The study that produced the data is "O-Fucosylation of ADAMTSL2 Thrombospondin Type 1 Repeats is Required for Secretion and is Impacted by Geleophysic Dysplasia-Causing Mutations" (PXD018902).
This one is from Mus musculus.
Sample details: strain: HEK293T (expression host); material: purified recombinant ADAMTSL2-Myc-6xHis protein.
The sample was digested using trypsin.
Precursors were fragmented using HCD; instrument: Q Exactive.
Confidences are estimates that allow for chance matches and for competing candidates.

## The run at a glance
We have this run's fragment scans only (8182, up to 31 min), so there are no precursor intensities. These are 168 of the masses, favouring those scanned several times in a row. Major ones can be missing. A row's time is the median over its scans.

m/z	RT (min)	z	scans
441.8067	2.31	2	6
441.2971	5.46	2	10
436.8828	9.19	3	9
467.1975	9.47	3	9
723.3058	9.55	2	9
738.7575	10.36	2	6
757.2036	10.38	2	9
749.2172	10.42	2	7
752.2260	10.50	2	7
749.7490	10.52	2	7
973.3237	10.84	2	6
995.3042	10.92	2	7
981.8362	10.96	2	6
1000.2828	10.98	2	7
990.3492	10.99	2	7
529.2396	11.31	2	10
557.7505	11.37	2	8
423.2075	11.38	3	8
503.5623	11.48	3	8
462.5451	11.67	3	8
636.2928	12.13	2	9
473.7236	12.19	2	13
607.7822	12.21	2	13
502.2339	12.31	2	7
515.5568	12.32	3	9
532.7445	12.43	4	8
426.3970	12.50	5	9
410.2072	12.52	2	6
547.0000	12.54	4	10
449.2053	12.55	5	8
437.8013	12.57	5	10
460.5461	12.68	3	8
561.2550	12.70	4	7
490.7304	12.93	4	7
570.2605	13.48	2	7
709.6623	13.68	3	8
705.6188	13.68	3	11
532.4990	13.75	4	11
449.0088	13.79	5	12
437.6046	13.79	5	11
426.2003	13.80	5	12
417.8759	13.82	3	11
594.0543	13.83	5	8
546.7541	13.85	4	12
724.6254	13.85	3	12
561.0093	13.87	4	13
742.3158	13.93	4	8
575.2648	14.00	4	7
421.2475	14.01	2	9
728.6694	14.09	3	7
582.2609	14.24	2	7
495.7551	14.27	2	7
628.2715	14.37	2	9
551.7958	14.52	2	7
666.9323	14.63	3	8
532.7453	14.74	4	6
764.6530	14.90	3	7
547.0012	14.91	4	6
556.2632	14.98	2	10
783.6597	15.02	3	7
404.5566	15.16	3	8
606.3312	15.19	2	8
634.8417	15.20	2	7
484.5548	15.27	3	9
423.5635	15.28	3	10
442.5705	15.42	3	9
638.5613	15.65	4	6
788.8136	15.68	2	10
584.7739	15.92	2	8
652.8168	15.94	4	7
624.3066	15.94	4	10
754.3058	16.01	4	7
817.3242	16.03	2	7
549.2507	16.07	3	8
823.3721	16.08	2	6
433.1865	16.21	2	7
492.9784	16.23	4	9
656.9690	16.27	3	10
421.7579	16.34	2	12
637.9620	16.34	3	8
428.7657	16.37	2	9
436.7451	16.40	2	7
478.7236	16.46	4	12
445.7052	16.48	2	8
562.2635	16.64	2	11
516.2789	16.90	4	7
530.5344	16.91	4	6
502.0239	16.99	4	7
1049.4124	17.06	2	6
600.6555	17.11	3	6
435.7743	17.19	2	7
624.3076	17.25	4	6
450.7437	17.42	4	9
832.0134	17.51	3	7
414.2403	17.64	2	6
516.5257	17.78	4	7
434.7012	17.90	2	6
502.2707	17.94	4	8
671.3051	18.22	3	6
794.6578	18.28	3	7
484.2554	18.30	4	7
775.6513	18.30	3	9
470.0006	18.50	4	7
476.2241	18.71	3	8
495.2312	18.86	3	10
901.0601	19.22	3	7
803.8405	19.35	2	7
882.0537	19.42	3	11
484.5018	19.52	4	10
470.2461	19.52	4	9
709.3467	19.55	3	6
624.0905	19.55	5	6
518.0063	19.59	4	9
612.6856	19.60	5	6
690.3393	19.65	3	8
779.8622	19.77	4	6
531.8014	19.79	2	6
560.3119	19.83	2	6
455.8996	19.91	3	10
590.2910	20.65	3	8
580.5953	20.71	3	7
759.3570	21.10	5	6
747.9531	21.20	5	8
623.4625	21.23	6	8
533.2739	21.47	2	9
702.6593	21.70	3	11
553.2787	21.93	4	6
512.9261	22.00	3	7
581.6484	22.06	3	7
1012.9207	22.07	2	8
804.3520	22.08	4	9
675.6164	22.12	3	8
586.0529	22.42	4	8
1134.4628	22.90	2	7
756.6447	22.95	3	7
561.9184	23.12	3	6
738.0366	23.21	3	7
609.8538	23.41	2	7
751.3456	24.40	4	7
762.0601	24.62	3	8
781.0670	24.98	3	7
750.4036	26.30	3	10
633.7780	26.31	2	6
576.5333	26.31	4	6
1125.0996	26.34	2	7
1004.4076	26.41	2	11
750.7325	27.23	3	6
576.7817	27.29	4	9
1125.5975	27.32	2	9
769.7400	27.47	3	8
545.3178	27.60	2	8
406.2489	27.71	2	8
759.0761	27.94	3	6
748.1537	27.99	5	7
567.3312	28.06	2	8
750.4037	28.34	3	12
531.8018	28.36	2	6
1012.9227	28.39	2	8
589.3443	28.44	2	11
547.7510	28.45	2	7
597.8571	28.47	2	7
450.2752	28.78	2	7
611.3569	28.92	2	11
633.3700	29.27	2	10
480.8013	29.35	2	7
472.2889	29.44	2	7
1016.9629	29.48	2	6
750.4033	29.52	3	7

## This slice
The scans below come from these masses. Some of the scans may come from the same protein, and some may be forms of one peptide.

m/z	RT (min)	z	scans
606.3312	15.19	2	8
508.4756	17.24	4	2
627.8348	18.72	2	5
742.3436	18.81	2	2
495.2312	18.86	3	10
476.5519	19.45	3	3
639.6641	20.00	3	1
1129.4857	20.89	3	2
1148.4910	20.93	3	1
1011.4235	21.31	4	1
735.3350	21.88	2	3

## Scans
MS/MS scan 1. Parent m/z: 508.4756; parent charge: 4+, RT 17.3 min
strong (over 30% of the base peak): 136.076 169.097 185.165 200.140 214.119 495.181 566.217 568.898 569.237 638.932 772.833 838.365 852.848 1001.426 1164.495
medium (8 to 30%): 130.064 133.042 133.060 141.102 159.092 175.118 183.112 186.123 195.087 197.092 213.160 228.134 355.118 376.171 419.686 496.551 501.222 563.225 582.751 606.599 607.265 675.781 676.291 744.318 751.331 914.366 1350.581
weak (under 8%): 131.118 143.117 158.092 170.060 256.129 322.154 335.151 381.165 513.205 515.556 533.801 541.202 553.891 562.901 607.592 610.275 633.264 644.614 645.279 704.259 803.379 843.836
What each peak is:
m/z 175.118: y1
m/z 335.151: y2
m/z 495.181: y3
m/z 566.217: y4
m/z 751.331: y5
m/z 376.171: y5^2
m/z 838.365: y6
m/z 419.686: y6^2
m/z 1001.426: y7
m/z 501.222: y7^2
m/z 1164.495: y8
m/z 582.751: y8^2
m/z 1350.581: y9
m/z 675.781: y9^2
m/z 744.318: y10^2
m/z 496.551: y10^3
m/z 772.833: y11^2
m/z 515.556: y11^3
m/z 852.848: y12^2
m/z 568.898: y12^3
m/z 606.599: y13^3
m/z 644.614: y14^3
m/z 214.119: b2
m/z 158.092: y1-NH3
m/z 843.836: y12-H2O^2
m/z 197.092: b2-NH3
m/z 186.123: a2
m/z 195.087: internal GH
m/z 200.140: internal NL-CO
m/z 228.134: internal NL
m/z 355.118: internal C[Carbamidomethyl]GH
m/z 381.165: internal GHW
m/z 133.042: immonium C(cam)
m/z 136.076: immonium Y
m/z 159.092: immonium W
m/z 569.237: y12^3 iso1
Peptide: VNLC[Carbamidomethyl]GHWYYSK[Carbamidomethyl]AC[Carbamidomethyl]C[Carbamidomethyl]R
Chance of being right: 0.90
Source protein: ADAMTS-like protein 2 (Adamtsl2, Q7TSK7)

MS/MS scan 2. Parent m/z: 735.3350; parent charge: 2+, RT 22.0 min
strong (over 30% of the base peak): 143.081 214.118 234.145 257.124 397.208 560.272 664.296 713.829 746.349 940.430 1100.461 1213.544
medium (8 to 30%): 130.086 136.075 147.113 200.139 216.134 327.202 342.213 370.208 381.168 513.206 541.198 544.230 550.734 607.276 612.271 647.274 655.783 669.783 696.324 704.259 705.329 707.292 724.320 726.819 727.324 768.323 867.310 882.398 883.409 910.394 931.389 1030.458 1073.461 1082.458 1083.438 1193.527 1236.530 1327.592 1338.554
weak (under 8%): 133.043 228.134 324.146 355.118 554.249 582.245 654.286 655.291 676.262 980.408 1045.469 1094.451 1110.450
What each peak is:
m/z 147.113: y1
m/z 234.145: y2
m/z 397.208: y3
m/z 560.272: y4
m/z 746.349: y5
m/z 883.409: y6
m/z 940.430: y7
m/z 1100.461: y8
m/z 550.734: y8^2
m/z 1213.544: y9
m/z 607.276: y9^2
m/z 1327.592: y10
m/z 664.296: y10^2
m/z 143.081: b1
m/z 257.124: b2
m/z 370.208: b3
m/z 724.320: b6
m/z 910.394: b7
m/z 1073.461: b8
m/z 1236.530: b9
m/z 130.086: y1-NH3
m/z 216.134: y2-H2O
m/z 1082.458: y8-H2O
m/z 1083.438: y8-NH3
m/z 655.291: y10-H2O^2
m/z 655.783: y10-NH3^2
m/z 707.292: b6-NH3
m/z 342.213: a3
m/z 696.324: a6
m/z 882.398: a7
m/z 1045.469: a8
m/z 726.819: precursor-NH3^2
m/z 200.139: internal NL-CO
m/z 228.134: internal NL
m/z 324.146: internal HW
m/z 355.118: internal C[Carbamidomethyl]GH
m/z 381.168: internal GHW
m/z 541.198: internal C[Carbamidomethyl]GHW
m/z 544.230: internal GHWY
m/z 133.043: immonium C(cam)
m/z 136.075: immonium Y
m/z 727.324: precursor-NH3^2 iso1
Peptide: [Carbamyl]-VNLC[Carbamidomethyl]GHWYYSK
Chance of being right: 0.85
Competing matches: something unlisted (0.15)
Source protein: ADAMTS-like protein 2 (Adamtsl2, Q7TSK7)

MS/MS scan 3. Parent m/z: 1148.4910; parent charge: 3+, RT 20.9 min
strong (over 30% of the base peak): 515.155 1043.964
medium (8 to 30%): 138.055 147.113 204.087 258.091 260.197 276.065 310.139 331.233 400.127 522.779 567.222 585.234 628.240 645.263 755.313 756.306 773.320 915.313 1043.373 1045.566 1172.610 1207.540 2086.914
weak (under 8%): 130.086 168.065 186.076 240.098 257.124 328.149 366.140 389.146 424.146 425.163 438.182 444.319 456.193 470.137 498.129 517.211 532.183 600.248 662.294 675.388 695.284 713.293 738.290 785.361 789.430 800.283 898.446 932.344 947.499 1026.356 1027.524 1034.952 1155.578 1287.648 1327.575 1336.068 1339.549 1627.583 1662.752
What each peak is: none
Peptide: unknown

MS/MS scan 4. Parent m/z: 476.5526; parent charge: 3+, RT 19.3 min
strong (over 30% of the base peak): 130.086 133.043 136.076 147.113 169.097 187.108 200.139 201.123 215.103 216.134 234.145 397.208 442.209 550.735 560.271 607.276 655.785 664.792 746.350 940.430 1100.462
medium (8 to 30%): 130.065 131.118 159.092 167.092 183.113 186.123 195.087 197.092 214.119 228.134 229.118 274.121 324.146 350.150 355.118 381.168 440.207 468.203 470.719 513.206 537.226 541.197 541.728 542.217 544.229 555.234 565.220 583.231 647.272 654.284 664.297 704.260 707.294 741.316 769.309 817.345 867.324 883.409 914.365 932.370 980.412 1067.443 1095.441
Relative to scan 2, the neutral mass is about 42.02 Da lighter. Shared peaks include scan 2's y3, y4, y5, y6, y7, y8, y8^2 and y9^2. Moved by the same mass: scan 2's b2 to 215.103.
What each peak is:
m/z 147.113: y1
m/z 234.145: y2
m/z 397.208: y3
m/z 560.271: y4
m/z 746.350: y5
m/z 883.409: y6
m/z 442.209: y6^2
m/z 940.430: y7
m/z 470.719: y7^2
m/z 1100.462: y8
m/z 550.735: y8^2
m/z 607.276: y9^2
m/z 664.792: y10^2
m/z 215.103: b2
m/z 130.086: y1-NH3
m/z 216.134: y2-H2O
m/z 541.728: y8-H2O^2
m/z 542.217: y8-NH3^2
m/z 655.785: y10-H2O^2
m/z 197.092: b2-H2O
m/z 187.108: a2
m/z 167.092: internal GH-CO
m/z 195.087: internal GH
m/z 201.123: internal N[Deamidated]L-CO
m/z 229.118: internal N[Deamidated]L
m/z 274.121: internal LC[Carbamidomethyl]
m/z 324.146: internal HW
m/z 350.150: internal WY
m/z 355.118: internal C[Carbamidomethyl]GH
m/z 381.168: internal GHW
m/z 468.203: internal LC[Carbamidomethyl]GH
m/z 541.197: internal C[Carbamidomethyl]GHW
m/z 544.229: internal GHWY
m/z 133.043: immonium C(cam)
m/z 136.076: immonium Y
m/z 159.092: immonium W
Peptide: VN[Deamidated]LC[Carbamidomethyl]GHWYYSK
Chance of being right: 0.95
Source protein: ADAMTS-like protein 2 (Adamtsl2, Q7TSK7)

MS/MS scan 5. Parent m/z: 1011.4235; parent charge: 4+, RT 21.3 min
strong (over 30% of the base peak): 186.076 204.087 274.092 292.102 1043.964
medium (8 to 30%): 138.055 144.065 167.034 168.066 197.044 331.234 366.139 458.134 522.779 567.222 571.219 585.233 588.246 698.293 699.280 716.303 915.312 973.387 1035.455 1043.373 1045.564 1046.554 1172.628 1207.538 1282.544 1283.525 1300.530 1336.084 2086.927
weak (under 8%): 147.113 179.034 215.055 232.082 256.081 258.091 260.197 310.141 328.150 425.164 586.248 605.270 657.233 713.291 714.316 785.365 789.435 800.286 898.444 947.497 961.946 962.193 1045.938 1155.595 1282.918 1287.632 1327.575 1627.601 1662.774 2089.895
What each peak is: none
Peptide: not identified

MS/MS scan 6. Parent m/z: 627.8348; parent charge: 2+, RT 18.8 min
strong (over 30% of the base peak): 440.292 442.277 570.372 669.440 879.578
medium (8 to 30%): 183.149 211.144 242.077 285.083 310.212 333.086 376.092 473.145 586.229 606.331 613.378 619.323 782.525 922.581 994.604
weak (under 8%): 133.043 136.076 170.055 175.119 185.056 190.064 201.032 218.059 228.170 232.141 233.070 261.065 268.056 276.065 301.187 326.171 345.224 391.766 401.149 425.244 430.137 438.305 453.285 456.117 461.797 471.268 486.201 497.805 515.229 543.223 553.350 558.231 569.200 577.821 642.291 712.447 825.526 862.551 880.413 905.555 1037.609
What each peak is:
m/z 175.119: y1
m/z 232.141: y2
m/z 613.378: y5
m/z 712.447: y6
m/z 825.526: y7
m/z 922.581: y8
m/z 461.797: y8^2
m/z 1037.609: y9
m/z 218.059: b2
m/z 333.086: b3
m/z 430.137: b4
m/z 543.223: b5
m/z 642.291: b6
m/z 905.555: y8-NH3
m/z 453.285: y8-NH3^2
m/z 190.064: a2
m/z 515.229: a5
m/z 619.323: precursor-NH3^2
m/z 133.043: immonium C(cam)
Peptide: GC[Carbamidomethyl]DPLVK[Carbamidomethyl]PVGR
Chance of being right: 0.40
Competing matches: something unlisted (0.60)
Source protein: ADAMTS-like protein 2 (Adamtsl2, Q7TSK7), if the peptide is right

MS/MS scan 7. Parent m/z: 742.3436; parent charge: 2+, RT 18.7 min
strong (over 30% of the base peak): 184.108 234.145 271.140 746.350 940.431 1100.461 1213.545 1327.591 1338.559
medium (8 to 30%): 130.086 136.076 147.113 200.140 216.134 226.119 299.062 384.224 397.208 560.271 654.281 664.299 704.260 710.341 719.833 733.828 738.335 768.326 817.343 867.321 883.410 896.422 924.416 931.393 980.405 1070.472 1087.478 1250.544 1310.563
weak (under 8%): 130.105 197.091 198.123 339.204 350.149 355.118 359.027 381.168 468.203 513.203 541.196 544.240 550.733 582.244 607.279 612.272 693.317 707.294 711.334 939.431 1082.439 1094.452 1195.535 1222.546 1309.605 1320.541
Against scan 2, the neutral mass is about 14.02 Da heavier. Recurring here: that scan's y6, y7, y8, y8^2, y9, y9^2, y10 and y10^2. Moved by the same mass: that scan's b2 to 271.140, b3 to 384.224, b6 to 738.335, b7 to 924.416, b8 to 1087.478.
What each peak is:
m/z 147.113: y1
m/z 234.145: y2
m/z 397.208: y3
m/z 560.271: y4
m/z 746.350: y5
m/z 883.410: y6
m/z 940.431: y7
m/z 1100.461: y8
m/z 550.733: y8^2
m/z 1213.545: y9
m/z 607.279: y9^2
m/z 1327.591: y10
m/z 664.299: y10^2
m/z 271.140: b2
m/z 384.224: b3
m/z 738.335: b6
m/z 924.416: b7
m/z 1087.478: b8
m/z 544.240: b8^2
m/z 1250.544: b9
m/z 130.086: y1-NH3
m/z 216.134: y2-H2O
m/z 1195.535: y9-H2O
m/z 1310.563: y10-NH3
m/z 1320.541: b10-NH3
m/z 710.341: a6
m/z 896.422: a7
m/z 1222.546: a9
m/z 733.828: precursor-NH3^2
m/z 350.149: internal WY
m/z 355.118: internal C[Carbamidomethyl]GH
m/z 381.168: internal GHW
m/z 468.203: internal LC[Carbamidomethyl]GH
m/z 541.196: internal C[Carbamidomethyl]GHW
m/z 136.076: immonium Y
Peptide: [Carbamidomethyl]-VNLC[Carbamidomethyl]GHWYYSK
Chance of being right: 0.80
Competing matches: something unlisted (0.20)
Source protein: ADAMTS-like protein 2 (Adamtsl2, Q7TSK7), if the peptide is right

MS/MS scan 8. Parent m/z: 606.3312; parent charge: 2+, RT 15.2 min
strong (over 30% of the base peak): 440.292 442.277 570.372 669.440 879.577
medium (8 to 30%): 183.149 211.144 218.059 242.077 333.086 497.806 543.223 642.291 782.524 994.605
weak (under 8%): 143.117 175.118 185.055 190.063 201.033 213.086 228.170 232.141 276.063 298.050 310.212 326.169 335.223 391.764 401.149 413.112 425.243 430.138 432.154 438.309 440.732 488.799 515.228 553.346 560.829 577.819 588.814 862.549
What each peak is: none
Peptide: no reliable match

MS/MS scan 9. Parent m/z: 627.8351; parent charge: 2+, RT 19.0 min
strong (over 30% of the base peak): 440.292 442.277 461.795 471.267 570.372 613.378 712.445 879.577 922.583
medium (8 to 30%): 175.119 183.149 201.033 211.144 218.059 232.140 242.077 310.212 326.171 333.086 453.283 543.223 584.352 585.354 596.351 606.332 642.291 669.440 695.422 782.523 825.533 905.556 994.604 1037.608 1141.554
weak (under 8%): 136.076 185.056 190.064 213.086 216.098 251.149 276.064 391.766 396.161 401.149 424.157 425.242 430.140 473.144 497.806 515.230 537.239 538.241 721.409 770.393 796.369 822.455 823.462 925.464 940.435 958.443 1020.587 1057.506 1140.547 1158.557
What each peak is:
m/z 175.119: y1
m/z 232.140: y2
m/z 613.378: y5
m/z 712.445: y6
m/z 825.533: y7
m/z 922.583: y8
m/z 461.795: y8^2
m/z 1037.608: y9
m/z 218.059: b2
m/z 333.086: b3
m/z 430.140: b4
m/z 543.223: b5
m/z 642.291: b6
m/z 596.351: y5-NH3
m/z 695.422: y6-NH3
m/z 905.556: y8-NH3
m/z 453.283: y8-NH3^2
m/z 1020.587: y9-NH3
m/z 190.064: a2
m/z 515.230: a5
m/z 310.212: internal PLV
m/z 326.171: internal DPL
m/z 425.242: internal DPLV
Peptide: GC[Carbamidomethyl]DPLVK[Carbamidomethyl]PVGR
Chance of being right: 0.65
Competing matches: something unlisted (0.35)
Source protein: ADAMTS-like protein 2 (Adamtsl2, Q7TSK7), if the peptide is right

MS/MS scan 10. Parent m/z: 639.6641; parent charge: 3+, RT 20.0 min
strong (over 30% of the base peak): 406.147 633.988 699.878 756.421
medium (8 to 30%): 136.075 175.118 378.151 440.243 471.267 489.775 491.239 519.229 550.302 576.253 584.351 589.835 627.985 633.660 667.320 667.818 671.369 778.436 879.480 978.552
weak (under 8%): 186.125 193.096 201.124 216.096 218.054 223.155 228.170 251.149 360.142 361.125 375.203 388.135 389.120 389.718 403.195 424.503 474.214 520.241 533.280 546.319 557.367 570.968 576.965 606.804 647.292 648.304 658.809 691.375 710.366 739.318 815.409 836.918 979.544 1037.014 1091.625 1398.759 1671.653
What each peak is: none
Peptide: unidentified

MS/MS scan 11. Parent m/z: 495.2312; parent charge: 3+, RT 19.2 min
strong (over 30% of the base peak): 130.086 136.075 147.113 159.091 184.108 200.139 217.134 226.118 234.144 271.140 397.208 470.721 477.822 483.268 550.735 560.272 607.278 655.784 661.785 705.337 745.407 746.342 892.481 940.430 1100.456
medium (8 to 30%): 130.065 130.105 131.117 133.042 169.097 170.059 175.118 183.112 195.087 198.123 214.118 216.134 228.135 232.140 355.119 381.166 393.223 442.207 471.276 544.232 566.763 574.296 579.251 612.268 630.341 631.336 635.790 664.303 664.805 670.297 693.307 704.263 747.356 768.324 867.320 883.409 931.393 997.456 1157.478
Against scan 2, the neutral mass is about 14.02 Da heavier. Shared peaks include scan 2's y4, y5, y6, y7, y8, y8^2, y9^2 and y10^2. Moved by the same mass: scan 2's b2 to 271.140.
What each peak is:
m/z 147.113: y1
m/z 234.144: y2
m/z 397.208: y3
m/z 560.272: y4
m/z 746.342: y5
m/z 883.409: y6
m/z 442.207: y6^2
m/z 940.430: y7
m/z 470.721: y7^2
m/z 1100.456: y8
m/z 550.735: y8^2
m/z 607.278: y9^2
m/z 664.303: y10^2
m/z 271.140: b2
m/z 130.086: y1-NH3
m/z 216.134: y2-H2O
m/z 655.784: y10-NH3^2
m/z 195.087: internal GH
m/z 200.139: internal NL-CO
m/z 228.135: internal NL
m/z 355.119: internal C[Carbamidomethyl]GH
m/z 381.166: internal GHW
m/z 544.232: internal GHWY
m/z 133.042: immonium C(cam)
m/z 136.075: immonium Y
m/z 159.091: immonium W
m/z 664.805: y10^2 iso1
Peptide: [Carbamidomethyl]-VNLC[Carbamidomethyl]GHWYYSK
Chance of being right: 0.85
Competing matches: something unlisted (0.15)
Source protein: ADAMTS-like protein 2 (Adamtsl2, Q7TSK7)

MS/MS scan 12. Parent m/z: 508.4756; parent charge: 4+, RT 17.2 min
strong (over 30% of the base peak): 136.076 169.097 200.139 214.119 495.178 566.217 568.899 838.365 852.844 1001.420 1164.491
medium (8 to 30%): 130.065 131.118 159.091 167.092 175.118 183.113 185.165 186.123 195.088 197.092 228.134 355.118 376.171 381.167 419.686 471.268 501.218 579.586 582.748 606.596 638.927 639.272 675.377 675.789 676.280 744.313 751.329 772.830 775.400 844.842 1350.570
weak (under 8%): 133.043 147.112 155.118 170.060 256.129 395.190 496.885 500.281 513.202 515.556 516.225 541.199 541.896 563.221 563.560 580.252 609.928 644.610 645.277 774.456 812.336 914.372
The same precursor as scan 1 and at about the same time. Recurring here: scan 1's y9^2, y10^2, y11^2, y11^3, y12^2, y12^3, y13^3 and y14^3.
What each peak is:
m/z 175.118: y1
m/z 495.178: y3
m/z 566.217: y4
m/z 751.329: y5
m/z 376.171: y5^2
m/z 838.365: y6
m/z 419.686: y6^2
m/z 1001.420: y7
m/z 501.218: y7^2
m/z 1164.491: y8
m/z 582.748: y8^2
m/z 1350.570: y9
m/z 675.789: y9^2
m/z 744.313: y10^2
m/z 772.830: y11^2
m/z 515.556: y11^3
m/z 852.844: y12^2
m/z 568.899: y12^3
m/z 606.596: y13^3
m/z 644.610: y14^3
m/z 214.119: b2
m/z 197.092: b2-NH3
m/z 186.123: a2
m/z 167.092: internal GH-CO
m/z 195.088: internal GH
m/z 200.139: internal NL-CO
m/z 228.134: internal NL
m/z 355.118: internal C[Carbamidomethyl]GH
m/z 381.167: internal GHW
m/z 541.199: internal C[Carbamidomethyl]GHW
m/z 133.043: immonium C(cam)
m/z 136.076: immonium Y
m/z 159.091: immonium W
Peptide: VNLC[Carbamidomethyl]GHWYYSK[Carbamidomethyl]AC[Carbamidomethyl]C[Carbamidomethyl]R
Chance of being right: 0.90
Source protein: ADAMTS-like protein 2 (Adamtsl2, Q7TSK7)

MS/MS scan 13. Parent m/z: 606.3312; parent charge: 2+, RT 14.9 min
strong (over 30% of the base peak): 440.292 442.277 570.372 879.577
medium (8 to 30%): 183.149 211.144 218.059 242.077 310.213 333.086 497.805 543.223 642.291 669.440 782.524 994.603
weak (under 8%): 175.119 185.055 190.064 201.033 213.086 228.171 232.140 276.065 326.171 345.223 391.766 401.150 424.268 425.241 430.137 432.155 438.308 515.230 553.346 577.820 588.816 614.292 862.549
What each peak is: none
Peptide: unassigned

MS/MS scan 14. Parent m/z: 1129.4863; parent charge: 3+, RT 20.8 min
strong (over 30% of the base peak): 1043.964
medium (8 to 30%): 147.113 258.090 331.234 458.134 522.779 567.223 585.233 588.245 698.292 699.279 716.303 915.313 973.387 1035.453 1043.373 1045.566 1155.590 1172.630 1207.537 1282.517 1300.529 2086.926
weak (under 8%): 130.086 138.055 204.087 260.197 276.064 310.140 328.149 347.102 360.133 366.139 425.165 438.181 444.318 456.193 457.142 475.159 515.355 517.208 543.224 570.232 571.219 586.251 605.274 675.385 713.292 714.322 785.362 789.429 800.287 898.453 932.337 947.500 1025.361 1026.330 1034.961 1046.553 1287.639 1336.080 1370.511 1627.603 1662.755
What each peak is:
m/z 147.113: y1
m/z 260.197: y2
m/z 331.234: y3
m/z 444.318: y4
m/z 515.355: y5
m/z 675.385: y6
m/z 789.429: y7
m/z 947.500: y9
m/z 522.779: y10^2
m/z 1287.639: y12
m/z 1662.755: y15
m/z 2086.926: y19
m/z 1043.964: y19^2
m/z 1207.537: y22^2
m/z 1336.080: y24^2
m/z 360.133: b3
m/z 475.159: b4
m/z 588.245: b5
m/z 716.303: b6
m/z 973.387: b8
m/z 1300.529: b11
m/z 130.086: y1-NH3
m/z 1155.590: y11-NH3
m/z 1034.961: y19-H2O^2
m/z 1035.453: y19-NH3^2
m/z 458.134: b4-NH3
m/z 570.232: b5-H2O
m/z 571.219: b5-NH3
m/z 698.292: b6-H2O
m/z 699.279: b6-NH3
m/z 1282.517: b11-H2O
m/z 258.090: internal PC[Carbamidomethyl]
m/z 276.064: internal C[Carbamidomethyl]D
m/z 310.140: internal PPD
m/z 328.149: internal PTE
m/z 347.102: internal AC[Carbamidomethyl]D
m/z 425.165: internal PPDD
m/z 456.193: internal PC[Carbamidomethyl]PT
m/z 517.208: internal C[Carbamidomethyl]DLQ
m/z 585.233: internal PC[Carbamidomethyl]PTE
Peptide: QAC[Carbamidomethyl]DLQPC[Carbamidomethyl]PTEPPDDSC[Carbamidomethyl]QDQPGTNC[Carbamidomethyl]ALAIK
Chance of being right: 0.99
Source protein: ADAMTS-like protein 2 (Adamtsl2, Q7TSK7)

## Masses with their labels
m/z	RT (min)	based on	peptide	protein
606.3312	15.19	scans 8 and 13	no label	-
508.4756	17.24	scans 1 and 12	VNLC[Carbamidomethyl]GHWYYSK[Carbamidomethyl]AC[Carbamidomethyl]C[Carbamidomethyl]R	Adamtsl2
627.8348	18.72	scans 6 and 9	GC[Carbamidomethyl]DPLVK[Carbamidomethyl]PVGR (uncertain)	Adamtsl2, if the peptide is right
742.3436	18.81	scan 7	[Carbamidomethyl]-VNLC[Carbamidomethyl]GHWYYSK (uncertain)	Adamtsl2, if the peptide is right
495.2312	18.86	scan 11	[Carbamidomethyl]-VNLC[Carbamidomethyl]GHWYYSK	Adamtsl2
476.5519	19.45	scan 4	VN[Deamidated]LC[Carbamidomethyl]GHWYYSK	Adamtsl2
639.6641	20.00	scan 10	no label	-
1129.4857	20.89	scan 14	QAC[Carbamidomethyl]DLQPC[Carbamidomethyl]PTEPPDDSC[Carbamidomethyl]QDQPGTNC[Carbamidomethyl]ALAIK	Adamtsl2
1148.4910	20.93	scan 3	no label	-
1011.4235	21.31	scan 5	no label	-
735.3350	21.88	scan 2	[Carbamyl]-VNLC[Carbamidomethyl]GHWYYSK	Adamtsl2

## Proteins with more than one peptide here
- Scans 1, 2, 4, 11, 12 and 14: 3 peptides of ADAMTS-like protein 2 (Adamtsl2, Q7TSK7). These scans cover residues 906-950 of its 957 residues. Scans 6, 7 and 9 may belong here too.